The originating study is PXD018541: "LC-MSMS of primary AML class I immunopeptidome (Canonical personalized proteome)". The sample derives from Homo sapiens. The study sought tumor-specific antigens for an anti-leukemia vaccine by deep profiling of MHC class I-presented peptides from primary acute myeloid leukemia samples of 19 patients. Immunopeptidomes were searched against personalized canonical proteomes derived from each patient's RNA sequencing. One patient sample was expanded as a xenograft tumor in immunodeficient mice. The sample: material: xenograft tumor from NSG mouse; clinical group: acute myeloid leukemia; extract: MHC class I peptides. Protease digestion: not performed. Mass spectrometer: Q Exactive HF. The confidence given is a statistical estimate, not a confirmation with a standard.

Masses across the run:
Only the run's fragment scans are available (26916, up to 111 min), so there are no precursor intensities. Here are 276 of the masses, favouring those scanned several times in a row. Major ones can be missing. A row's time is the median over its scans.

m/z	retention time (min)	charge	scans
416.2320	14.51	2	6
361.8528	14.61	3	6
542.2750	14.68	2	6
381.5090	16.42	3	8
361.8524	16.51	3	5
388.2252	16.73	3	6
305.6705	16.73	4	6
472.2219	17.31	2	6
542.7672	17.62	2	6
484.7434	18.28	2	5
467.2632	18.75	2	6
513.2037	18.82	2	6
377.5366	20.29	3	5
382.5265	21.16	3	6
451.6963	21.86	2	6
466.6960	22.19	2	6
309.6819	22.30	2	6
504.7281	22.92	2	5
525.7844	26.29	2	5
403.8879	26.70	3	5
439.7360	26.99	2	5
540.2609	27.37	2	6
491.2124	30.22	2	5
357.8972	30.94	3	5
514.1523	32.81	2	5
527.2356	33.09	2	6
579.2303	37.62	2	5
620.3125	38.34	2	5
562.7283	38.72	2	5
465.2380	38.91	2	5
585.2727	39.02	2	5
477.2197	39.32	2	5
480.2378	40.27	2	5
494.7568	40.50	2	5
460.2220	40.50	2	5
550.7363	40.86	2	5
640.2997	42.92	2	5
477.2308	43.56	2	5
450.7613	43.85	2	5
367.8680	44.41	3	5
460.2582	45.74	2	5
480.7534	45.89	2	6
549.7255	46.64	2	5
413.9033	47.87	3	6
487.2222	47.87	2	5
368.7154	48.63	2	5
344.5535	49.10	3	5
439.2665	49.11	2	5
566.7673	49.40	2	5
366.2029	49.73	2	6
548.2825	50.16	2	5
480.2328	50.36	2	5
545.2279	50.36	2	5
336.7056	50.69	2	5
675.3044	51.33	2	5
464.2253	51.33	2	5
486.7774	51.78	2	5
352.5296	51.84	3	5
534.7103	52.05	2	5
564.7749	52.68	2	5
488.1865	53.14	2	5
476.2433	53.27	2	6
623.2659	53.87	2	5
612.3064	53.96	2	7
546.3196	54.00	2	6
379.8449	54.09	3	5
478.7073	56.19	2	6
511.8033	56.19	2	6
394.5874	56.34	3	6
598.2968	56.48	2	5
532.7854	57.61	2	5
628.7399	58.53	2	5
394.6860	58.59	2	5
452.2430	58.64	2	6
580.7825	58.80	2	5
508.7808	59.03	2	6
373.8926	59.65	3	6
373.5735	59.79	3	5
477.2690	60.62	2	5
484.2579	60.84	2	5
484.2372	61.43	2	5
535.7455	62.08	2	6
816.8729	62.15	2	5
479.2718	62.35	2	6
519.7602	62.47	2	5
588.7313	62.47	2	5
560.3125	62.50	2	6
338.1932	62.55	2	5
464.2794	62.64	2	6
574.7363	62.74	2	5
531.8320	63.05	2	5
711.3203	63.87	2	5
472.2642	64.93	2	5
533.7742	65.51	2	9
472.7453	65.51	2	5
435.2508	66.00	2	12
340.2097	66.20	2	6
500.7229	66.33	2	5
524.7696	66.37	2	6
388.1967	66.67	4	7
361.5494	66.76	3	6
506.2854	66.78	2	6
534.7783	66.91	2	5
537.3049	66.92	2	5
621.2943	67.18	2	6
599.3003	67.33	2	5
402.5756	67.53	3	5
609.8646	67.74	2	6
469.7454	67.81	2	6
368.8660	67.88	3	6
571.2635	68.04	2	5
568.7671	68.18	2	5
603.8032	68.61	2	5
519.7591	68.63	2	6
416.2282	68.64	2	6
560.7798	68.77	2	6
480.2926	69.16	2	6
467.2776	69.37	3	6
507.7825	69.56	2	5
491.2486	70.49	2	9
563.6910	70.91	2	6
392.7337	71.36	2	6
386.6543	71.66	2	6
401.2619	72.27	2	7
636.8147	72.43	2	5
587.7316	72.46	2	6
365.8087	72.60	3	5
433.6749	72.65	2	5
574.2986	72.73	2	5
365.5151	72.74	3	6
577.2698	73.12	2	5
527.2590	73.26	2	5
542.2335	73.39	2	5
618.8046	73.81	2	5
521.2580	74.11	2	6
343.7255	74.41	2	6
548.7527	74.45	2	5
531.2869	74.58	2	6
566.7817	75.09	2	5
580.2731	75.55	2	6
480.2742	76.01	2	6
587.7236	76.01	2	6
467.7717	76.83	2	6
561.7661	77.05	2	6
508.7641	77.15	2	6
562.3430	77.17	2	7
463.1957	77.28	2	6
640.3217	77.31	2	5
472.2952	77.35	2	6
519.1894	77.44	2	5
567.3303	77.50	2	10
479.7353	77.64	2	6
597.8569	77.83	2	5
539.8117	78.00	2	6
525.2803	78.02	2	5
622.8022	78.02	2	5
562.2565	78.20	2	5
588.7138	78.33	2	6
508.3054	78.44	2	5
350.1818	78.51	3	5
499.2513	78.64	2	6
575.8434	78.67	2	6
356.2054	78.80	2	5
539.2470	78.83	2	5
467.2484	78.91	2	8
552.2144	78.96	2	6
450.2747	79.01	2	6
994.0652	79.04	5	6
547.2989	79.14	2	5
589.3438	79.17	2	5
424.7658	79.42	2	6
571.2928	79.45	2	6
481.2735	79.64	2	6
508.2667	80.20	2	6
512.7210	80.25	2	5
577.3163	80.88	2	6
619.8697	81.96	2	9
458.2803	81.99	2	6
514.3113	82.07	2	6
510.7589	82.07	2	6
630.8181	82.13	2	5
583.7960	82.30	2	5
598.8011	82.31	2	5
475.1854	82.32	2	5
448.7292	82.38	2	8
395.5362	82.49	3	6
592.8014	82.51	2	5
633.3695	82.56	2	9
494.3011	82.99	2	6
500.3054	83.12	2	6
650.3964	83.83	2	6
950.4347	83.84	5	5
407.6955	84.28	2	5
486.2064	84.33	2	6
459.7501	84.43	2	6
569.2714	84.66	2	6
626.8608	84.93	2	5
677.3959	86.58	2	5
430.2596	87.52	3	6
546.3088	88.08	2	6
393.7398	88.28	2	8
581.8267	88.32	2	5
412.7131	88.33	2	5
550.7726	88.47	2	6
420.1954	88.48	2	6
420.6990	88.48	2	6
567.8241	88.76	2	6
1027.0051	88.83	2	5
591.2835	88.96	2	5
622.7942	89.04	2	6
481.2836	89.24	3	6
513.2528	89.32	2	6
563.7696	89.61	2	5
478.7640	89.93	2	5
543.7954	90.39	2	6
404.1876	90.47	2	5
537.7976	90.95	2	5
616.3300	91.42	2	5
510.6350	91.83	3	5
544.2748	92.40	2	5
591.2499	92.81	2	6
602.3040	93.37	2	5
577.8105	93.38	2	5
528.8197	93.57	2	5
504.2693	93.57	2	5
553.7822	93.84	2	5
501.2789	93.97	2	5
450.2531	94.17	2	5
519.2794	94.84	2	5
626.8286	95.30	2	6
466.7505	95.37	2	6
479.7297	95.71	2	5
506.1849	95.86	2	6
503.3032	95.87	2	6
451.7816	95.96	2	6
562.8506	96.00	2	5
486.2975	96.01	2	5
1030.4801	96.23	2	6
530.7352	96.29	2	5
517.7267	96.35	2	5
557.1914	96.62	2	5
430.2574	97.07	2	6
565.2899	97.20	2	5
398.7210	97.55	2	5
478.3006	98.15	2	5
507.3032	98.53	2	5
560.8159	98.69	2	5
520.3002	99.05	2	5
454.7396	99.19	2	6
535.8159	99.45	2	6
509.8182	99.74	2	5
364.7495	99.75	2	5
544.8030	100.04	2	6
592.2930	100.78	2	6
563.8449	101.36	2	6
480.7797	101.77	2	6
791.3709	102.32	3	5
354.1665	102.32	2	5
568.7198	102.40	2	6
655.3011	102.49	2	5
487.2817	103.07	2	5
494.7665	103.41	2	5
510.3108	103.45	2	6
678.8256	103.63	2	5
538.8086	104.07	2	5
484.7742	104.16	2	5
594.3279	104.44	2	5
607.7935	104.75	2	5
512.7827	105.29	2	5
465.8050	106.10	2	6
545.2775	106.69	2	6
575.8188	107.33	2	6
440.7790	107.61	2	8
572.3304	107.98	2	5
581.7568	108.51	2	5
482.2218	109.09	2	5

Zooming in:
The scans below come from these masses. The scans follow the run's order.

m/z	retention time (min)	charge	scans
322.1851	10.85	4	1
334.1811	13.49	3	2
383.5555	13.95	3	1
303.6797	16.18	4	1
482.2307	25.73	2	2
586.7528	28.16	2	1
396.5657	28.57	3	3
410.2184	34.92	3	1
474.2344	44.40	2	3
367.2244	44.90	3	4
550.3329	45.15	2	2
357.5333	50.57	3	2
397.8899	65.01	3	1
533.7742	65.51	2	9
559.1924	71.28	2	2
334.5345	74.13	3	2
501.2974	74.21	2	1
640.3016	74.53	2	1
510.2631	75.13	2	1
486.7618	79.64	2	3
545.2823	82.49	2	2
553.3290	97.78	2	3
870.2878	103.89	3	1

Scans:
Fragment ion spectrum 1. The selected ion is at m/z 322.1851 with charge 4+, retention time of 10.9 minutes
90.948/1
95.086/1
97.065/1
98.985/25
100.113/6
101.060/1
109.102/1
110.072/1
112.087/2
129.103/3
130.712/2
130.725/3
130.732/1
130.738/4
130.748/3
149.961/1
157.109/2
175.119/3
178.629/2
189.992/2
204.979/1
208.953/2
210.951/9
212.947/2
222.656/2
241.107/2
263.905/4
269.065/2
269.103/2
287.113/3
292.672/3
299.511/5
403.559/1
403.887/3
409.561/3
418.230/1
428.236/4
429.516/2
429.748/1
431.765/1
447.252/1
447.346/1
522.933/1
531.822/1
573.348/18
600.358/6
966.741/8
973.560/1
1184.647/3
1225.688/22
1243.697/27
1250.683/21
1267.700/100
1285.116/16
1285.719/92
Peptide: RRDREERLR
Estimated confidence: 90%
Peak assignments:
90.948/1 none
95.086/1 none
97.065/1 none
98.985/25 none
100.113/6 none
101.060/1 none
109.102/1 none
110.072/1 none
112.087/2 imm. R-NH3
129.103/3 none
130.712/2 none
130.725/3 none
130.732/1 none
130.738/4 none
130.748/3 none
149.961/1 none
157.109/2 b2++
175.119/3 y1
178.629/2 none
189.992/2 none
204.979/1 none
208.953/2 none
210.951/9 none
212.947/2 none
222.656/2 y3++
241.107/2 none
263.905/4 none
269.065/2 none
269.103/2 none
287.113/3 none
292.672/3 b4++
299.511/5 none
403.559/1 none
403.887/3 none
409.561/3 none
418.230/1 none
428.236/4 b3
429.516/2 none
429.748/1 y6++
431.765/1 none
447.252/1 none
447.346/1 none
522.933/1 none
531.822/1 none
573.348/18 y4
600.358/6 none
966.741/8 none
973.560/1 none
1184.647/3 none
1225.688/22 none
1243.697/27 none
1250.683/21 none
1267.700/100 none
1285.116/16 none
1285.719/92 prec

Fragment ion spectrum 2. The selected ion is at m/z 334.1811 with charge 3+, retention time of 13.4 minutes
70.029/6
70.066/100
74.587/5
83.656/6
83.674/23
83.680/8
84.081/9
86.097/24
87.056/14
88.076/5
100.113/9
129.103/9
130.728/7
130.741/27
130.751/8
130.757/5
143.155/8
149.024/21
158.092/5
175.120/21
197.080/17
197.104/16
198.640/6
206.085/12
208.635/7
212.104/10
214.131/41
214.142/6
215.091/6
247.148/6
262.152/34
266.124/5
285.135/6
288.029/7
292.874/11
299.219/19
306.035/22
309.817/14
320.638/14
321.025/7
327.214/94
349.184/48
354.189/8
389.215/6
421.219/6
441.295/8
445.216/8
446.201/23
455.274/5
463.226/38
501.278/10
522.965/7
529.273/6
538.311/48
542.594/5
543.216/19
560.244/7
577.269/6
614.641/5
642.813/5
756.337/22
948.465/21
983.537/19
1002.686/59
Peptide: GRLPNNSSR
Estimated confidence: 99%
Peak assignments:
70.029/6 none
70.066/100 imm. P
74.587/5 none
83.656/6 none
83.674/23 none
83.680/8 none
84.081/9 none
86.097/24 imm. L/I
87.056/14 imm. N
88.076/5 none
100.113/9 none
129.103/9 none
130.728/7 none
130.741/27 none
130.751/8 none
130.757/5 none
143.155/8 none
149.024/21 none
158.092/5 y1-NH3
175.120/21 y1
197.080/17 none
197.104/16 b2-NH3
198.640/6 none
206.085/12 none
208.635/7 none
212.104/10 int. PN
214.131/41 b2
214.142/6 none
215.091/6 none
247.148/6 none
262.152/34 y2
266.124/5 none
285.135/6 none
288.029/7 none
292.874/11 none
299.219/19 a3
306.035/22 none
309.817/14 none
320.638/14 none
321.025/7 none
327.214/94 b3
349.184/48 y3
354.189/8 none
389.215/6 none
421.219/6 none
441.295/8 none
445.216/8 y4-H2O
446.201/23 y4-NH3
455.274/5 none
463.226/38 y4
501.278/10 none
522.965/7 none
529.273/6 none
538.311/48 b5
542.594/5 none
543.216/19 none
560.244/7 y5-NH3
577.269/6 y5
614.641/5 none
642.813/5 none
756.337/22 none
948.465/21 none
983.537/19 none
1002.686/59 none

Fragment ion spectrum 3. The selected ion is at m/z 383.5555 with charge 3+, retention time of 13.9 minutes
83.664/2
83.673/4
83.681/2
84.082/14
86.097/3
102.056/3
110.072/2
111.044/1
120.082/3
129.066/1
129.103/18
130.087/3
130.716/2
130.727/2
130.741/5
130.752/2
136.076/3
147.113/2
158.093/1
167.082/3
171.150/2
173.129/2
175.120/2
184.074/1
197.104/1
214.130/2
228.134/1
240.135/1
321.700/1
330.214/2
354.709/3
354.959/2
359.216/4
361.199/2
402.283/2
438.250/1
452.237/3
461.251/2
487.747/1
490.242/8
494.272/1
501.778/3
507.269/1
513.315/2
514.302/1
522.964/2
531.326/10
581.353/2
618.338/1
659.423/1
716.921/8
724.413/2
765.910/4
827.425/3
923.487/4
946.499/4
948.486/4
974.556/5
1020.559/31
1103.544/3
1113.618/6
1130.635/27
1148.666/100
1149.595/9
Peptide: GRFEKERVK
Estimated confidence: 90%
Peak assignments:
83.664/2 none
83.673/4 none
83.681/2 none
84.082/14 imm. K-NH3
86.097/3 none
102.056/3 imm. E
110.072/2 none
111.044/1 none
120.082/3 imm. F
129.066/1 none
129.103/18 y1-H2O
130.087/3 y1-NH3
130.716/2 none
130.727/2 none
130.741/5 none
130.752/2 none
136.076/3 none
147.113/2 y1
158.093/1 none
167.082/3 none
171.150/2 none
173.129/2 none
175.120/2 none
184.074/1 none
197.104/1 b2-NH3
214.130/2 b2
228.134/1 none
240.135/1 none
321.700/1 y5-NH3++
330.214/2 y5++
354.709/3 none
354.959/2 none
359.216/4 none
361.199/2 b3
402.283/2 y3
438.250/1 none
452.237/3 none
461.251/2 none
487.747/1 none
490.242/8 b4
494.272/1 none
501.778/3 b8++
507.269/1 none
513.315/2 y4-H2O
514.302/1 y4-NH3
522.964/2 none
531.326/10 y4
581.353/2 none
618.338/1 b5
659.423/1 y5
716.921/8 none
724.413/2 none
765.910/4 none
827.425/3 none
923.487/4 none
946.499/4 none
948.486/4 none
974.556/5 none
1020.559/31 none
1103.544/3 none
1113.618/6 none
1130.635/27 none
1148.666/100 none
1149.595/9 none

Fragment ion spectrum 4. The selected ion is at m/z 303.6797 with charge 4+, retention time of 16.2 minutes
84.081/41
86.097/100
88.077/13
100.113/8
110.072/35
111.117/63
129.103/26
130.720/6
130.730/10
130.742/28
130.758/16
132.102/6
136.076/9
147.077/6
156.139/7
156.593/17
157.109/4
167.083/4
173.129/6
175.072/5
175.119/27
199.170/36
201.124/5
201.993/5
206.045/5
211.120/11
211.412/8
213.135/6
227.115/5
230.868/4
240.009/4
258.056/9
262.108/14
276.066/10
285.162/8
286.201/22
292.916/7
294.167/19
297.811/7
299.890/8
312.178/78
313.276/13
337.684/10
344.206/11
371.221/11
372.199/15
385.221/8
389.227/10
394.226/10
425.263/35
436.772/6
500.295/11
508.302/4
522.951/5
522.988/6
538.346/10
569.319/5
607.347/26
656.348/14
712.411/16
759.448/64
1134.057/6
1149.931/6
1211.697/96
Peptide: ARSGKSSLIHR
Estimated confidence: 99%
Peak assignments:
84.081/41 imm. K-NH3
86.097/100 imm. L/I
88.077/13 none
100.113/8 none
110.072/35 imm. H
111.117/63 none
129.103/26 none
130.720/6 none
130.730/10 none
130.742/28 none
130.758/16 none
132.102/6 none
136.076/9 none
147.077/6 none
156.139/7 none
156.593/17 y2++
157.109/4 y1-H2O
167.083/4 none
173.129/6 none
175.072/5 none
175.119/27 y1
199.170/36 none
201.124/5 none
201.993/5 none
206.045/5 none
211.120/11 b2-NH3
211.412/8 none
213.135/6 y3++
227.115/5 none
230.868/4 none
240.009/4 none
258.056/9 none
262.108/14 none
276.066/10 none
285.162/8 b6-H2O++
286.201/22 none
292.916/7 none
294.167/19 b6++
297.811/7 none
299.890/8 none
312.178/78 y2
313.276/13 none
337.684/10 b7++
344.206/11 a4
371.221/11 none
372.199/15 b4
385.221/8 b8-H2O++
389.227/10 none
394.226/10 b8++
425.263/35 y3
436.772/6 none
500.295/11 b5
508.302/4 none
522.951/5 none
522.988/6 none
538.346/10 y4
569.319/5 b6-H2O
607.347/26 none
656.348/14 b7-H2O
712.411/16 y6
759.448/64 none
1134.057/6 none
1149.931/6 none
1211.697/96 prec

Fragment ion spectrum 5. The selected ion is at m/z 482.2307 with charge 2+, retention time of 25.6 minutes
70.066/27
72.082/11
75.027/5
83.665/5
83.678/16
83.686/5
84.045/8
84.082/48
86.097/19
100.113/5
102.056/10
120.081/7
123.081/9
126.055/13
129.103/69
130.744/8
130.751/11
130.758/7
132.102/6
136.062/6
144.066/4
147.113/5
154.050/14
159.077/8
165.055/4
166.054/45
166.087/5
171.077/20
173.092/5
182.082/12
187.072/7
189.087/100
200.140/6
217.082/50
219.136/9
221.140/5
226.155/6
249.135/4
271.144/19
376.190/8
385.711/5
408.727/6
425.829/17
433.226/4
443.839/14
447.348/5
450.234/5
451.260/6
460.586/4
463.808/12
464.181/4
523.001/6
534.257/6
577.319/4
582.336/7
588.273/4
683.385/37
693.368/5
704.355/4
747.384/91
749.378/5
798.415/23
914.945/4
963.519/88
Peptide: SEGGRTPLM(ox)
Estimated confidence: 85%
Peak assignments:
70.066/27 imm. P
72.082/11 none
75.027/5 none
83.665/5 none
83.678/16 none
83.686/5 none
84.045/8 imm. E-H2O
84.082/48 none
86.097/19 imm. L/I
100.113/5 none
102.056/10 imm. E
120.081/7 none
123.081/9 none
126.055/13 none
129.103/69 none
130.744/8 none
130.751/11 none
130.758/7 none
132.102/6 none
136.062/6 none
144.066/4 none
147.113/5 none
154.050/14 none
159.077/8 none
165.055/4 none
166.054/45 y1
166.087/5 none
171.077/20 none
173.092/5 none
182.082/12 none
187.072/7 none
189.087/100 a2
200.140/6 none
217.082/50 b2
219.136/9 none
221.140/5 none
226.155/6 none
249.135/4 none
271.144/19 none
376.190/8 y3
385.711/5 none
408.727/6 none
425.829/17 none
433.226/4 none
443.839/14 none
447.348/5 none
450.234/5 prec-CH4SO++
451.260/6 none
460.586/4 none
463.808/12 none
464.181/4 none
523.001/6 none
534.257/6 none
577.319/4 none
582.336/7 none
588.273/4 b6
683.385/37 y7-CH4SO
693.368/5 none
704.355/4 none
747.384/91 y7
749.378/5 none
798.415/23 b8
914.945/4 none
963.519/88 none

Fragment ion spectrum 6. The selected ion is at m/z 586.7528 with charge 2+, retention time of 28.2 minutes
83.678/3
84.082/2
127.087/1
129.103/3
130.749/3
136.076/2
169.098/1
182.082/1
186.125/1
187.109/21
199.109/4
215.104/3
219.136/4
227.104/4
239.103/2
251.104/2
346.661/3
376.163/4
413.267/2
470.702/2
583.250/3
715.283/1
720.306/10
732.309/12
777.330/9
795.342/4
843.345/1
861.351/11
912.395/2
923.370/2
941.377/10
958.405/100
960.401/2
Peptide: DVPENNQHGY
Estimated confidence: 99%
Peak assignments:
83.678/3 none
84.082/2 none
127.087/1 none
129.103/3 none
130.749/3 none
136.076/2 imm. Y
169.098/1 none
182.082/1 y1
186.125/1 none
187.109/21 a2
199.109/4 int. PE-CO
215.104/3 b2
219.136/4 none
227.104/4 int. PE
239.103/2 y2
251.104/2 none
346.661/3 none
376.163/4 y3
413.267/2 none
470.702/2 y8-H2O++
583.250/3 int. PENNQ
715.283/1 y6-NH3
720.306/10 int. PENNQH
732.309/12 y6
777.330/9 none
795.342/4 none
843.345/1 y7-H2O
861.351/11 y7
912.395/2 none
923.370/2 none
941.377/10 y8-NH3
958.405/100 y8
960.401/2 none

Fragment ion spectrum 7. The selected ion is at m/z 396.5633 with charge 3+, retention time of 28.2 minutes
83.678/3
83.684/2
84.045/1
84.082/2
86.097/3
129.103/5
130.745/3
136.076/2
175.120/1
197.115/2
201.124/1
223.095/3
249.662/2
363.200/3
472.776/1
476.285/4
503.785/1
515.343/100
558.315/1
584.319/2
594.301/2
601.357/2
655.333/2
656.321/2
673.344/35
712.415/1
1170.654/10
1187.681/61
Peptide: SRWKDIRAR
Estimated confidence: 99%
Peak assignments:
83.678/3 none
83.684/2 none
84.045/1 none
84.082/2 imm. K-NH3
86.097/3 imm. L/I
129.103/5 none
130.745/3 none
136.076/2 none
175.120/1 y1
197.115/2 none
201.124/1 none
223.095/3 none
249.662/2 y4-NH3++
363.200/3 none
472.776/1 y7++
476.285/4 none
503.785/1 none
515.343/100 y4
558.315/1 b4
584.319/2 none
594.301/2 none
601.357/2 none
655.333/2 b5-H2O
656.321/2 b5-NH3
673.344/35 b5
712.415/1 none
1170.654/10 none
1187.681/61 prec
Probable second peptide in the scan: GRLQEKLTSR (3+), giving 363.200 is y3, 476.285 is y4, 584.319 is b5, 712.415 is b6

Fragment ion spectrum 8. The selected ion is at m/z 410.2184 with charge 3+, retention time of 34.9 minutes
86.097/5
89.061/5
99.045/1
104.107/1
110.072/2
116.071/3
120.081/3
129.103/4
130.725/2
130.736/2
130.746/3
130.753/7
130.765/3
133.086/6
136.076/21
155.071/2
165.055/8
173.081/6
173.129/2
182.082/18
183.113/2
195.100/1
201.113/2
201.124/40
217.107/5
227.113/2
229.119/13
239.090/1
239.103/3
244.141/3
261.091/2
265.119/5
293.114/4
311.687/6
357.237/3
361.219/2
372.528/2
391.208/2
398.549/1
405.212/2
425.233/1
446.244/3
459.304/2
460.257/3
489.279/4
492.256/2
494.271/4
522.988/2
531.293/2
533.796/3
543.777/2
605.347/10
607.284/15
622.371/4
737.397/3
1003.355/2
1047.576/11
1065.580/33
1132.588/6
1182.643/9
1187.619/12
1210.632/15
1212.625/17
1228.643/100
Peptide: SRFTDKRVGY
Estimated confidence: 99%
Peak assignments:
86.097/5 none
89.061/5 none
99.045/1 none
104.107/1 none
110.072/2 none
116.071/3 none
120.081/3 imm. F
129.103/4 none
130.725/2 none
130.736/2 none
130.746/3 none
130.753/7 none
130.765/3 none
133.086/6 none
136.076/21 imm. Y
155.071/2 none
165.055/8 none
173.081/6 none
173.129/2 none
182.082/18 y1
183.113/2 none
195.100/1 none
201.113/2 none
201.124/40 none
217.107/5 none
227.113/2 b2-NH3
229.119/13 none
239.090/1 none
239.103/3 y2
244.141/3 b2
261.091/2 none
265.119/5 none
293.114/4 none
311.687/6 y5++
357.237/3 none
361.219/2 none
372.528/2 none
391.208/2 b3
398.549/1 none
405.212/2 none
425.233/1 none
446.244/3 b7++
459.304/2 none
460.257/3 none
489.279/4 none
492.256/2 b4
494.271/4 y4
522.988/2 none
531.293/2 none
533.796/3 none
543.777/2 none
605.347/10 y5-NH3
607.284/15 b5
622.371/4 y5
737.397/3 y6
1003.355/2 none
1047.576/11 b9
1065.580/33 none
1132.588/6 none
1182.643/9 none
1187.619/12 none
1210.632/15 none
1212.625/17 none
1228.643/100 prec

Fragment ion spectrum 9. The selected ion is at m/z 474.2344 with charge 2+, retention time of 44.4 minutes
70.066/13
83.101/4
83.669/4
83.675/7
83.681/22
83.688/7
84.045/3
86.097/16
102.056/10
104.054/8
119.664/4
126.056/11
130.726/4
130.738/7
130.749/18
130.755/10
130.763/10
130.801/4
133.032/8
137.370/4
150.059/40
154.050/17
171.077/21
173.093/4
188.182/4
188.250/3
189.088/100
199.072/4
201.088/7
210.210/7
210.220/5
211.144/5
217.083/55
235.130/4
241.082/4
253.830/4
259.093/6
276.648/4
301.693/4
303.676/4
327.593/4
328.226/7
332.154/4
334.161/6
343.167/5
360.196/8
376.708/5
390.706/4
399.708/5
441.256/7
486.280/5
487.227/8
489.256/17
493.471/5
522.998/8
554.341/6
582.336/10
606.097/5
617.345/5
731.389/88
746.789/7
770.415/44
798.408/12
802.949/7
Against scan 5, this peptide measures about 15.99 Da lighter. Shared peaks include scan 5's b2 and b8. Shifted by that mass: that scan's y1 to 150.059, y3 to 360.196, y7 to 731.389.
Peptide: SEGGRTPLM
Estimated confidence: 99%
Peak assignments:
70.066/13 imm. P
83.101/4 none
83.669/4 none
83.675/7 none
83.681/22 none
83.688/7 none
84.045/3 imm. E-H2O
86.097/16 imm. L/I
102.056/10 imm. E
104.054/8 imm. M
119.664/4 none
126.056/11 none
130.726/4 none
130.738/7 none
130.749/18 none
130.755/10 none
130.763/10 none
130.801/4 none
133.032/8 none
137.370/4 none
150.059/40 y1
154.050/17 none
171.077/21 none
173.093/4 none
188.182/4 none
188.250/3 none
189.088/100 a2
199.072/4 b2-H2O
201.088/7 none
210.210/7 none
210.220/5 none
211.144/5 int. PL
217.083/55 b2
235.130/4 none
241.082/4 none
253.830/4 none
259.093/6 none
276.648/4 none
301.693/4 none
303.676/4 none
327.593/4 none
328.226/7 none
332.154/4 none
334.161/6 b7-H2O++
343.167/5 b7++
360.196/8 y3
376.708/5 none
390.706/4 b8-H2O++
399.708/5 b8++
441.256/7 none
486.280/5 none
487.227/8 b5
489.256/17 none
493.471/5 none
522.998/8 none
554.341/6 none
582.336/10 none
606.097/5 none
617.345/5 y5
731.389/88 y7
746.789/7 none
770.415/44 a8
798.408/12 b8
802.949/7 none

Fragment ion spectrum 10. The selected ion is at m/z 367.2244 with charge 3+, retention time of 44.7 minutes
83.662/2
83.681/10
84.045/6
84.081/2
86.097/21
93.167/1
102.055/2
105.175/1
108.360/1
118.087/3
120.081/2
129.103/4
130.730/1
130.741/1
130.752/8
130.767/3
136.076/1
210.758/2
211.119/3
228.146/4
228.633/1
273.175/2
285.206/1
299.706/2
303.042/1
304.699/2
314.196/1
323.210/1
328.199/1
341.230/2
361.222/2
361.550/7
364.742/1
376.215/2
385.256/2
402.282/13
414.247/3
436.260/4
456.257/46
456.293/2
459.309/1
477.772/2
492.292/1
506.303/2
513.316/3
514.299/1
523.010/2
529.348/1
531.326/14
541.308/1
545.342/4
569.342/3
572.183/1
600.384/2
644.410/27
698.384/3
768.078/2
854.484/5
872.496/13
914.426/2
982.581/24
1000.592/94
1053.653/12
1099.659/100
Peptide: ARLDLERKV
Estimated confidence: 99%
Peak assignments:
83.662/2 none
83.681/10 none
84.045/6 imm. E-H2O
84.081/2 imm. K-NH3
86.097/21 imm. L/I
93.167/1 none
102.055/2 imm. E
105.175/1 none
108.360/1 none
118.087/3 y1
120.081/2 none
129.103/4 none
130.730/1 none
130.741/1 none
130.752/8 none
130.767/3 none
136.076/1 none
210.758/2 none
211.119/3 b2-NH3
228.146/4 b2
228.633/1 b4++
273.175/2 none
285.206/1 none
299.706/2 none
303.042/1 none
304.699/2 none
314.196/1 y5-NH3++
323.210/1 none
328.199/1 none
341.230/2 b3
361.222/2 prec-H2O+++
361.550/7 prec-NH3+++
364.742/1 none
376.215/2 none
385.256/2 y3-NH3
402.282/13 y3
414.247/3 int. ERK
436.260/4 none
456.257/46 b4
456.293/2 none
459.309/1 none
477.772/2 none
492.292/1 none
506.303/2 y8-NH3++
513.316/3 y4-H2O
514.299/1 y4-NH3
523.010/2 none
529.348/1 none
531.326/14 y4
541.308/1 none
545.342/4 none
569.342/3 b5
572.183/1 none
600.384/2 none
644.410/27 y5
698.384/3 b6
768.078/2 none
854.484/5 b7
872.496/13 none
914.426/2 none
982.581/24 b8
1000.592/94 none
1053.653/12 none
1099.659/100 prec

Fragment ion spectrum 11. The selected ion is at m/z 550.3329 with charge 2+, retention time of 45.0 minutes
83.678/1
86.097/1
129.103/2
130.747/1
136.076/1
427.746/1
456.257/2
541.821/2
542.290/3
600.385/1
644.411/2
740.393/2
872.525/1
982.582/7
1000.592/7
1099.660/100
The same neutral mass as scan 10, in a different charge state and at about the same time. Recurring here: that scan's b4, b8 and y5.
Peptide: ARLDLERKV
Estimated confidence: 90%
Peak assignments:
83.678/1 none
86.097/1 imm. L/I
129.103/2 none
130.747/1 none
136.076/1 none
427.746/1 b7++
456.257/2 b4
541.821/2 prec-NH3++
542.290/3 none
600.385/1 none
644.411/2 y5
740.393/2 none
872.525/1 y7
982.582/7 b8
1000.592/7 none
1099.660/100 prec

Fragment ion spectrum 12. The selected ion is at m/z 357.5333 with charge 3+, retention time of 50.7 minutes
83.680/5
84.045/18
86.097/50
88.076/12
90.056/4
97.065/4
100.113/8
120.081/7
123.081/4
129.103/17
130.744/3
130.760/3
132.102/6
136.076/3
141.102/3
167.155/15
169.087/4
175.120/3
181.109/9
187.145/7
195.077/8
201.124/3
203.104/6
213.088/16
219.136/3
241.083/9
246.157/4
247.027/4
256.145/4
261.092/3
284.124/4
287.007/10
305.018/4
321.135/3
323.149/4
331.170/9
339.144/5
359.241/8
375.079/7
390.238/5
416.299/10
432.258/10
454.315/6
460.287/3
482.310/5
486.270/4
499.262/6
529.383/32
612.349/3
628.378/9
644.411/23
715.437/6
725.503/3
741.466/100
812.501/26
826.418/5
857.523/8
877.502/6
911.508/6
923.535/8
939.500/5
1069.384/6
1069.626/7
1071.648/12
Peptide: EEAPDIRKI
Estimated confidence: 99%
Peak assignments:
83.680/5 none
84.045/18 imm. E-H2O
86.097/50 imm. L/I
88.076/12 none
90.056/4 none
97.065/4 none
100.113/8 none
120.081/7 none
123.081/4 none
129.103/17 none
130.744/3 none
130.760/3 none
132.102/6 y1
136.076/3 none
141.102/3 none
167.155/15 none
169.087/4 none
175.120/3 none
181.109/9 none
187.145/7 none
195.077/8 none
201.124/3 none
203.104/6 none
213.088/16 int. PD
219.136/3 none
241.083/9 b2-H2O
246.157/4 none
247.027/4 none
256.145/4 none
261.092/3 none
284.124/4 int. APD
287.007/10 none
305.018/4 none
321.135/3 none
323.149/4 none
331.170/9 none
339.144/5 none
359.241/8 none
375.079/7 none
390.238/5 none
416.299/10 y3
432.258/10 none
454.315/6 none
460.287/3 none
482.310/5 none
486.270/4 none
499.262/6 none
529.383/32 y4
612.349/3 none
628.378/9 none
644.411/23 y5
715.437/6 none
725.503/3 none
741.466/100 y6
812.501/26 y7
826.418/5 none
857.523/8 none
877.502/6 none
911.508/6 none
923.535/8 y8-H2O
939.500/5 b8
1069.384/6 none
1069.626/7 none
1071.648/12 none

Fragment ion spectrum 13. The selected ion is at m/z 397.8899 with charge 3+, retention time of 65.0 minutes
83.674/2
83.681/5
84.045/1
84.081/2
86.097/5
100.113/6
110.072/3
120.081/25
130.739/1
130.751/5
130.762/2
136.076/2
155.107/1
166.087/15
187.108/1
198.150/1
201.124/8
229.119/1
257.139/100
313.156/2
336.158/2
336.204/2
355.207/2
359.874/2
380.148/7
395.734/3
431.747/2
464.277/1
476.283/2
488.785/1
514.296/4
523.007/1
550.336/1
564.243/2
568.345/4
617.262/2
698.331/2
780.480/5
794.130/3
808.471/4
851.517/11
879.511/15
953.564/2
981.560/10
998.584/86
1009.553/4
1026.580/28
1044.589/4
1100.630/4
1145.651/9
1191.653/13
Peptide: RRHMKVAFF
Estimated confidence: 99%
Peak assignments:
83.674/2 none
83.681/5 none
84.045/1 none
84.081/2 imm. K-NH3
86.097/5 none
100.113/6 none
110.072/3 imm. H
120.081/25 imm. F
130.739/1 none
130.751/5 none
130.762/2 none
136.076/2 none
155.107/1 none
166.087/15 y1
187.108/1 none
198.150/1 none
201.124/8 none
229.119/1 none
257.139/100 none
313.156/2 y2
336.158/2 none
336.204/2 none
355.207/2 b5++
359.874/2 none
380.148/7 none
395.734/3 b6-H2O++
431.747/2 b7-NH3++
464.277/1 none
476.283/2 none
488.785/1 none
514.296/4 none
523.007/1 none
550.336/1 none
564.243/2 none
568.345/4 none
617.262/2 none
698.331/2 none
780.480/5 a6
794.130/3 none
808.471/4 b6
851.517/11 a7
879.511/15 b7
953.564/2 none
981.560/10 none
998.584/86 a8
1009.553/4 b8-NH3
1026.580/28 b8
1044.589/4 none
1100.630/4 none
1145.651/9 none
1191.653/13 prec

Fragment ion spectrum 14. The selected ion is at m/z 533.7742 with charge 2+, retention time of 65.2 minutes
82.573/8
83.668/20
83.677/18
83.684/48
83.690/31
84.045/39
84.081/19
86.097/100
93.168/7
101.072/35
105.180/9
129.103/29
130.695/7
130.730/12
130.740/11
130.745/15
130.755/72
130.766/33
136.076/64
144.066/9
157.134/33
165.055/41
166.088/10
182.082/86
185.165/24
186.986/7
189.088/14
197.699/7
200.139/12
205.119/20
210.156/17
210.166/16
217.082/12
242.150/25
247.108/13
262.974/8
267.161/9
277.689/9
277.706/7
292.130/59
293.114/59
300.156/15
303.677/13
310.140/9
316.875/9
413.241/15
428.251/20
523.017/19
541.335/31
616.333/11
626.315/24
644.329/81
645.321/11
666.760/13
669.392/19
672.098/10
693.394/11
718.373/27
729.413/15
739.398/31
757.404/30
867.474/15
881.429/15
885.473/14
Peptide: QLVSITDQY
Estimated confidence: 90%
Alternatives: DTKEGILQY - 5%
Peak assignments for the leading candidate:
82.573/8 none
83.668/20 none
83.677/18 none
83.684/48 none
83.690/31 none
84.045/39 imm. Q-NH3
84.081/19 none
86.097/100 imm. L/I
93.168/7 none
101.072/35 a1
105.180/9 none
129.103/29 none
130.695/7 none
130.730/12 none
130.740/11 none
130.745/15 none
130.755/72 none
130.766/33 none
136.076/64 imm. Y
144.066/9 none
157.134/33 none
165.055/41 none
166.088/10 none
182.082/86 y1
185.165/24 none
186.986/7 none
189.088/14 none
197.699/7 none
200.139/12 none
205.119/20 none
210.156/17 none
210.166/16 none
217.082/12 none
242.150/25 b2
247.108/13 none
262.974/8 none
267.161/9 none
277.689/9 none
277.706/7 none
292.130/59 y2-H2O
293.114/59 y2-NH3
300.156/15 none
303.677/13 none
310.140/9 y2
316.875/9 none
413.241/15 none
428.251/20 b4
523.017/19 none
541.335/31 b5
616.333/11 none
626.315/24 none
644.329/81 none
645.321/11 none
666.760/13 none
669.392/19 none
672.098/10 none
693.394/11 none
718.373/27 none
729.413/15 a7
739.398/31 b7-H2O
757.404/30 b7
867.474/15 none
881.429/15 none
885.473/14 b8

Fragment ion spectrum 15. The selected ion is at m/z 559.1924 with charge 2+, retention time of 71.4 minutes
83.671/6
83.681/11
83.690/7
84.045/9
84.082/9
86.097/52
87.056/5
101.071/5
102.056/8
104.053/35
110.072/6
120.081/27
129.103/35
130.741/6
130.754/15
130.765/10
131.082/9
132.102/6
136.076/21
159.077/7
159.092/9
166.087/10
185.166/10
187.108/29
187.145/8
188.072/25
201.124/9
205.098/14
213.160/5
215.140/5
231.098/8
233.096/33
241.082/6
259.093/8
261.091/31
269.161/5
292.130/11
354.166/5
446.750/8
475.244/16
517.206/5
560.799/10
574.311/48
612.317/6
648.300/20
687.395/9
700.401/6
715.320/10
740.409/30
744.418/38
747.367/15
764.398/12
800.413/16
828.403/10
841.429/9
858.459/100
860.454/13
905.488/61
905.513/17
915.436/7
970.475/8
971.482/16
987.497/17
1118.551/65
Peptide: not identified
Part of the spectrum fits: MENGIVRNW (2+), giving 205.098 is y1, 261.091 is b2, 475.244 is y3, 574.311 is y4, 687.395 is y5, 744.418 is y6, 800.413 is b7, 858.459 is y7, 987.497 is y8

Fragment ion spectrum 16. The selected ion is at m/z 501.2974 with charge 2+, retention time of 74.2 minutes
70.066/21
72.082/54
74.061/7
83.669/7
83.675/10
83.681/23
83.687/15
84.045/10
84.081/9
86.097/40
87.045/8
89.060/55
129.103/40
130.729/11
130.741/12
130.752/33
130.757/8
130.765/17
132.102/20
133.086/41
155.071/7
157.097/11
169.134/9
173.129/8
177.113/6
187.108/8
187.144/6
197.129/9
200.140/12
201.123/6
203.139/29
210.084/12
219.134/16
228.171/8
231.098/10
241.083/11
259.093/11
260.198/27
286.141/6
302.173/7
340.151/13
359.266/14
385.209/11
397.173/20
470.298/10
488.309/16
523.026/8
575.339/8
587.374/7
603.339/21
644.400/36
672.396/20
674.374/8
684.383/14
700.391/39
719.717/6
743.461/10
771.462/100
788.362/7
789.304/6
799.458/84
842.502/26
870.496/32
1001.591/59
Peptide: KRNGFPVAL
Estimated confidence: 95%
Peak assignments:
70.066/21 imm. P
72.082/54 imm. V
74.061/7 none
83.669/7 none
83.675/10 none
83.681/23 none
83.687/15 none
84.045/10 none
84.081/9 imm. K-NH3
86.097/40 imm. L/I
87.045/8 none
89.060/55 none
129.103/40 none
130.729/11 none
130.741/12 none
130.752/33 none
130.757/8 none
130.765/17 none
132.102/20 y1
133.086/41 none
155.071/7 none
157.097/11 none
169.134/9 none
173.129/8 none
177.113/6 none
187.108/8 none
187.144/6 none
197.129/9 none
200.140/12 none
201.123/6 none
203.139/29 y2
210.084/12 none
219.134/16 none
228.171/8 none
231.098/10 none
241.083/11 none
259.093/11 none
260.198/27 none
286.141/6 none
302.173/7 b5++
340.151/13 none
359.266/14 none
385.209/11 none
397.173/20 none
470.298/10 none
488.309/16 none
523.026/8 none
575.339/8 a5
587.374/7 none
603.339/21 b5
644.400/36 none
672.396/20 a6
674.374/8 none
684.383/14 none
700.391/39 b6
719.717/6 none
743.461/10 none
771.462/100 a7
788.362/7 none
789.304/6 none
799.458/84 b7
842.502/26 a8
870.496/32 b8
1001.591/59 prec

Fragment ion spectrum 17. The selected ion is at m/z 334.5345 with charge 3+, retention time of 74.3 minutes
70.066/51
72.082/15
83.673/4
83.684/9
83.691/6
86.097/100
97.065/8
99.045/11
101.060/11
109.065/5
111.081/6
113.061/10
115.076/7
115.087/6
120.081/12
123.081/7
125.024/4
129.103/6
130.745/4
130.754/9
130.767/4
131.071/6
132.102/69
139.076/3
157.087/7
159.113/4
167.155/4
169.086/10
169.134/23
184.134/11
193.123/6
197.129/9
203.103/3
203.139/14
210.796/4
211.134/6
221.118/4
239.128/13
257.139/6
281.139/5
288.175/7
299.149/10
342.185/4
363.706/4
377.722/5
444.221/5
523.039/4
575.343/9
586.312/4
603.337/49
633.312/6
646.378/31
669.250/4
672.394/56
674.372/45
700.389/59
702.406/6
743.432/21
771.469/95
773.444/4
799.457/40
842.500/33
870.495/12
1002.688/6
Same neutral mass as scan 16, at another charge and at about the same time. The peaks in common include scan 16's b5, b6, b7, b8, y1 and y2.
Peptide: KRNGFPVAL
Estimated confidence: 99%
Peak assignments:
70.066/51 imm. P
72.082/15 imm. V
83.673/4 none
83.684/9 none
83.691/6 none
86.097/100 imm. L/I
97.065/8 none
99.045/11 none
101.060/11 none
109.065/5 none
111.081/6 none
113.061/10 none
115.076/7 none
115.087/6 none
120.081/12 imm. F
123.081/7 none
125.024/4 none
129.103/6 none
130.745/4 none
130.754/9 none
130.767/4 none
131.071/6 none
132.102/69 y1
139.076/3 none
157.087/7 none
159.113/4 none
167.155/4 none
169.086/10 none
169.134/23 int. PV-CO
184.134/11 none
193.123/6 none
197.129/9 int. PV
203.103/3 none
203.139/14 y2
210.796/4 none
211.134/6 none
221.118/4 none
239.128/13 none
257.139/6 none
281.139/5 none
288.175/7 none
299.149/10 none
342.185/4 b6-NH3++
363.706/4 none
377.722/5 none
444.221/5 none
523.039/4 none
575.343/9 a5
586.312/4 b5-NH3
603.337/49 b5
633.312/6 none
646.378/31 none
669.250/4 none
672.394/56 a6
674.372/45 none
700.389/59 b6
702.406/6 none
743.432/21 none
771.469/95 a7
773.444/4 none
799.457/40 b7
842.500/33 a8
870.495/12 b8
1002.688/6 none

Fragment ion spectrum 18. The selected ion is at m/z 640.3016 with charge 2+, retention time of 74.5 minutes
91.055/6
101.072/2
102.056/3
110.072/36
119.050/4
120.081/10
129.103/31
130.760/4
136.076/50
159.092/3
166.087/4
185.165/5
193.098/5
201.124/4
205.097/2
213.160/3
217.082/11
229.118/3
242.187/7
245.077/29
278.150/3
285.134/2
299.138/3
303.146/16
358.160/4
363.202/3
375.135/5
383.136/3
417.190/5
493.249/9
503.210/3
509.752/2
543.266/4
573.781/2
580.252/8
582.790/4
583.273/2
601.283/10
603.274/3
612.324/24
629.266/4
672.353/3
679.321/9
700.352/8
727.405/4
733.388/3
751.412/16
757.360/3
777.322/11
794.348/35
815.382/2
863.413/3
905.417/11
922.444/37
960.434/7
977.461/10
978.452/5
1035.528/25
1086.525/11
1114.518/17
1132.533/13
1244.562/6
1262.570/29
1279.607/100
Peptide: DELKDVYNHF
Estimated confidence: 99%
Peak assignments:
91.055/6 none
101.072/2 none
102.056/3 imm. E
110.072/36 imm. H
119.050/4 none
120.081/10 imm. F
129.103/31 none
130.760/4 none
136.076/50 imm. Y
159.092/3 none
166.087/4 y1
185.165/5 none
193.098/5 none
201.124/4 none
205.097/2 none
213.160/3 none
217.082/11 a2
229.118/3 none
242.187/7 int. LK
245.077/29 b2
278.150/3 none
285.134/2 y2-H2O
299.138/3 none
303.146/16 y2
358.160/4 b3
363.202/3 none
375.135/5 none
383.136/3 none
417.190/5 y3
493.249/9 none
503.210/3 none
509.752/2 y8-NH3++
543.266/4 none
573.781/2 y9-H2O++
580.252/8 y4
582.790/4 y9++
583.273/2 b5-H2O
601.283/10 b5
603.274/3 none
612.324/24 none
629.266/4 none
672.353/3 a6
679.321/9 y5
700.352/8 b6
727.405/4 none
733.388/3 none
751.412/16 none
757.360/3 none
777.322/11 y6-NH3
794.348/35 y6
815.382/2 none
863.413/3 b7
905.417/11 y7-NH3
922.444/37 y7
960.434/7 b8-NH3
977.461/10 b8
978.452/5 none
1035.528/25 y8
1086.525/11 a9
1114.518/17 b9
1132.533/13 none
1244.562/6 none
1262.570/29 none
1279.607/100 none

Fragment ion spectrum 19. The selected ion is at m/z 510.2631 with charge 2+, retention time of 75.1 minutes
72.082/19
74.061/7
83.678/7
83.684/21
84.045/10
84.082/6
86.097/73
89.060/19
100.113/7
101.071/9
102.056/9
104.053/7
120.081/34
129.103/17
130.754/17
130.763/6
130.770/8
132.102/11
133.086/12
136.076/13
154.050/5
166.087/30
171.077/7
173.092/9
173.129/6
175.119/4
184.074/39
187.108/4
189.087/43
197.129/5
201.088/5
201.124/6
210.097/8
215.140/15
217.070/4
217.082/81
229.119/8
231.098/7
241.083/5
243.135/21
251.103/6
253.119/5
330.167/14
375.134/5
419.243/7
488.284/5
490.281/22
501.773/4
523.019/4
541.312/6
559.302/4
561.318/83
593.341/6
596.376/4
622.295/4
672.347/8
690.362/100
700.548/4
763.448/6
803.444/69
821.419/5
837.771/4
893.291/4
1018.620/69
Peptide: SELEAARML
Estimated confidence: 99%
Peak assignments:
72.082/19 none
74.061/7 none
83.678/7 none
83.684/21 none
84.045/10 imm. E-H2O
84.082/6 none
86.097/73 imm. L/I
89.060/19 none
100.113/7 none
101.071/9 none
102.056/9 imm. E
104.053/7 imm. M
120.081/34 none
129.103/17 none
130.754/17 none
130.763/6 none
130.770/8 none
132.102/11 y1
133.086/12 none
136.076/13 none
154.050/5 none
166.087/30 none
171.077/7 none
173.092/9 int. EA-CO
173.129/6 none
175.119/4 none
184.074/39 none
187.108/4 none
189.087/43 a2
197.129/5 none
201.088/5 int. EA
201.124/6 none
210.097/8 none
215.140/15 int. EL-CO
217.070/4 none
217.082/81 b2
229.119/8 none
231.098/7 none
241.083/5 none
243.135/21 int. EL
251.103/6 none
253.119/5 none
330.167/14 b3
375.134/5 none
419.243/7 y3
488.284/5 none
490.281/22 y4
501.773/4 none
523.019/4 none
541.312/6 none
559.302/4 none
561.318/83 y5
593.341/6 none
596.376/4 none
622.295/4 none
672.347/8 y6-H2O
690.362/100 y6
700.548/4 none
763.448/6 none
803.444/69 y7
821.419/5 none
837.771/4 none
893.291/4 none
1018.620/69 none

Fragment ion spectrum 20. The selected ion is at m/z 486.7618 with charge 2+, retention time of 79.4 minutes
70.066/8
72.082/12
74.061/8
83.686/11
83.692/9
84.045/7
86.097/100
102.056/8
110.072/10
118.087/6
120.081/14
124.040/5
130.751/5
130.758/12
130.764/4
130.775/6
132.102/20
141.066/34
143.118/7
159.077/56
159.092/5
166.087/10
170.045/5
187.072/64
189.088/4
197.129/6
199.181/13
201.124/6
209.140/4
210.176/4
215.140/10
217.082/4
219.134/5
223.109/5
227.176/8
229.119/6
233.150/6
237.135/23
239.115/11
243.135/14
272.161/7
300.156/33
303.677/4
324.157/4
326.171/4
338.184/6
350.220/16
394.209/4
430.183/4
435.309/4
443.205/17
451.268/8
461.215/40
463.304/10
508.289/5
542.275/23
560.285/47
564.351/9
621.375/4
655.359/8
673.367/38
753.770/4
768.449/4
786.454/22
Peptide: GELLVHTGF
Estimated confidence: 99%
Peak assignments:
70.066/8 none
72.082/12 imm. V
74.061/8 imm. T
83.686/11 none
83.692/9 none
84.045/7 imm. E-H2O
86.097/100 imm. L/I
102.056/8 imm. E
110.072/10 imm. H
118.087/6 none
120.081/14 imm. F
124.040/5 none
130.751/5 none
130.758/12 none
130.764/4 none
130.775/6 none
132.102/20 none
141.066/34 none
143.118/7 none
159.077/56 a2
159.092/5 none
166.087/10 y1
170.045/5 none
187.072/64 b2
189.088/4 none
197.129/6 none
199.181/13 int. LL-CO
201.124/6 none
209.140/4 int. VH-CO
210.176/4 none
215.140/10 int. EL-CO
217.082/4 none
219.134/5 none
223.109/5 y2
227.176/8 int. LL
229.119/6 none
233.150/6 none
237.135/23 int. VH
239.115/11 int. HT
243.135/14 int. EL
272.161/7 a3
300.156/33 b3
303.677/4 none
324.157/4 y3
326.171/4 none
338.184/6 int. VHT
350.220/16 int. LVH
394.209/4 none
430.183/4 none
435.309/4 none
443.205/17 y4-H2O
451.268/8 int. LVHT
461.215/40 y4
463.304/10 int. LLVH
508.289/5 none
542.275/23 y5-H2O
560.285/47 y5
564.351/9 none
621.375/4 none
655.359/8 y6-H2O
673.367/38 y6
753.770/4 none
768.449/4 y7-H2O
786.454/22 y7

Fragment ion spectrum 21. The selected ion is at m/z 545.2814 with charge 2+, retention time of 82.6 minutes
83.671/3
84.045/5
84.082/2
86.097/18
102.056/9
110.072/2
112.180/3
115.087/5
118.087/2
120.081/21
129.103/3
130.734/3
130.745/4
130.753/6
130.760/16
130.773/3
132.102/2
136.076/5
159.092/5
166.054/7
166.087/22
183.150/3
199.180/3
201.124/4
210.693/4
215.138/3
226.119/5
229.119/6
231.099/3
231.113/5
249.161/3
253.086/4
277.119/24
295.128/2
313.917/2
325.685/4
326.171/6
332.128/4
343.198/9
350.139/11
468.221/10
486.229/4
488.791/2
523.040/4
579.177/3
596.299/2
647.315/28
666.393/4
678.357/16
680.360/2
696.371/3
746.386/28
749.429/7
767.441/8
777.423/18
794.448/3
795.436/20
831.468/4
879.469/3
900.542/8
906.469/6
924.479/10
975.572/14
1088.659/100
Peptide: EEARPLVEF
Estimated confidence: 99%
Peak assignments:
83.671/3 none
84.045/5 imm. E-H2O
84.082/2 none
86.097/18 imm. L/I
102.056/9 a1
110.072/2 none
112.180/3 none
115.087/5 none
118.087/2 none
120.081/21 imm. F
129.103/3 none
130.734/3 none
130.745/4 none
130.753/6 none
130.760/16 none
130.773/3 none
132.102/2 none
136.076/5 none
159.092/5 none
166.054/7 none
166.087/22 y1
183.150/3 none
199.180/3 none
201.124/4 none
210.693/4 none
215.138/3 none
226.119/5 none
229.119/6 none
231.099/3 a2
231.113/5 none
249.161/3 none
253.086/4 none
277.119/24 y2-H2O
295.128/2 y2
313.917/2 none
325.685/4 none
326.171/6 none
332.128/4 none
343.198/9 none
350.139/11 none
468.221/10 b4-H2O
486.229/4 b4
488.791/2 none
523.040/4 none
579.177/3 none
596.299/2 none
647.315/28 none
666.393/4 none
678.357/16 b6-H2O
680.360/2 none
696.371/3 b6
746.386/28 none
749.429/7 none
767.441/8 a7
777.423/18 b7-H2O
794.448/3 none
795.436/20 b7
831.468/4 y7
879.469/3 none
900.542/8 none
906.469/6 b8-H2O
924.479/10 b8
975.572/14 none
1088.659/100 none

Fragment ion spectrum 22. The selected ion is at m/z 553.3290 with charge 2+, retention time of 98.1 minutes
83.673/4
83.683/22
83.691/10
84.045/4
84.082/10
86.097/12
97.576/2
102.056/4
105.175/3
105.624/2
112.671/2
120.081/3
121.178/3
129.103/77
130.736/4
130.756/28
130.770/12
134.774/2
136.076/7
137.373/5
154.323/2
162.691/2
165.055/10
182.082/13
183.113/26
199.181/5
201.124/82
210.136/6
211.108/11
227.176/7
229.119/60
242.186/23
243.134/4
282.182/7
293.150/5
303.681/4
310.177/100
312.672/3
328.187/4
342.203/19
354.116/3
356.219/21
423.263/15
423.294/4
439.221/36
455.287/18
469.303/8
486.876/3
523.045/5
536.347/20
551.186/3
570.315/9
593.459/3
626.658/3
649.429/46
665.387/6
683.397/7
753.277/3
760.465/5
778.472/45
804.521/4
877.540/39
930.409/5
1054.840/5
Peptide: EVVELLIKY
Estimated confidence: 99%
Peak assignments:
83.673/4 none
83.683/22 none
83.691/10 none
84.045/4 imm. E-H2O
84.082/10 imm. K-NH3
86.097/12 imm. L/I
97.576/2 none
102.056/4 a1
105.175/3 none
105.624/2 none
112.671/2 none
120.081/3 none
121.178/3 none
129.103/77 none
130.736/4 none
130.756/28 none
130.770/12 none
134.774/2 none
136.076/7 imm. Y
137.373/5 none
154.323/2 none
162.691/2 none
165.055/10 none
182.082/13 y1
183.113/26 none
199.181/5 int. LL-CO
201.124/82 a2
210.136/6 none
211.108/11 b2-H2O
227.176/7 int. LL
229.119/60 b2
242.186/23 int. IK
243.134/4 int. EL
282.182/7 none
293.150/5 y2-NH3
303.681/4 none
310.177/100 y2
312.672/3 none
328.187/4 b3
342.203/19 int. VEL
354.116/3 none
356.219/21 int. ELL
423.263/15 y3
423.294/4 none
439.221/36 b4-H2O
455.287/18 int. VELL
469.303/8 int. ELLI
486.876/3 none
523.045/5 none
536.347/20 y4
551.186/3 none
570.315/9 b5
593.459/3 none
626.658/3 none
649.429/46 y5
665.387/6 b6-H2O
683.397/7 b6
753.277/3 none
760.465/5 y6-H2O
778.472/45 y6
804.521/4 none
877.540/39 y7
930.409/5 none
1054.840/5 none

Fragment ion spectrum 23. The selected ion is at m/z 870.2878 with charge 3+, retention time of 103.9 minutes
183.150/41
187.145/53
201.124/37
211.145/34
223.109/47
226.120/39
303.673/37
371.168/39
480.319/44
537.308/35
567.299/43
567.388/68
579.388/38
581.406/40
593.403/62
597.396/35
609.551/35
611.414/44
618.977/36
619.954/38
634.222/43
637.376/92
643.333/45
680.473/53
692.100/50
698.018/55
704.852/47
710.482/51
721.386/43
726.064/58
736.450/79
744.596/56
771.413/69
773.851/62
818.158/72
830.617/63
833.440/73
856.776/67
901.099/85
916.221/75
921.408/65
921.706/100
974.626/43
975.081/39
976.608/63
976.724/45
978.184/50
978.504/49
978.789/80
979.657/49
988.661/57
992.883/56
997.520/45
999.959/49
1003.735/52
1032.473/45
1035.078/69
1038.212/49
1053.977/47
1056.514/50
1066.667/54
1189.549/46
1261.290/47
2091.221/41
Peptide: unidentified

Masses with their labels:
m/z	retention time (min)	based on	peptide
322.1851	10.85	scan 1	RRDREERLR
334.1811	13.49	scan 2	GRLPNNSSR
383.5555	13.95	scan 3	GRFEKERVK
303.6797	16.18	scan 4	ARSGKSSLIHR
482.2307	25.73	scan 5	SEGGRTPLM(ox)
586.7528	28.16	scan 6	DVPENNQHGY
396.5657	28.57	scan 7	SRWKDIRAR
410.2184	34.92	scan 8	SRFTDKRVGY
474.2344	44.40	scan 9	SEGGRTPLM
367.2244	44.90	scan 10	ARLDLERKV
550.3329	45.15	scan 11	ARLDLERKV
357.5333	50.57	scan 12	EEAPDIRKI
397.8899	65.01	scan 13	RRHMKVAFF
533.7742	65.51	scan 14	QLVSITDQY
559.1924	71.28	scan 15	unknown
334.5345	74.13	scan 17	KRNGFPVAL
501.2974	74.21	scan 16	KRNGFPVAL
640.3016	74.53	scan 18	DELKDVYNHF
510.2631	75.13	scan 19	SELEAARML
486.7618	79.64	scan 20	GELLVHTGF
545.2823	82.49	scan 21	EEARPLVEF
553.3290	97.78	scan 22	EVVELLIKY
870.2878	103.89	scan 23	unknown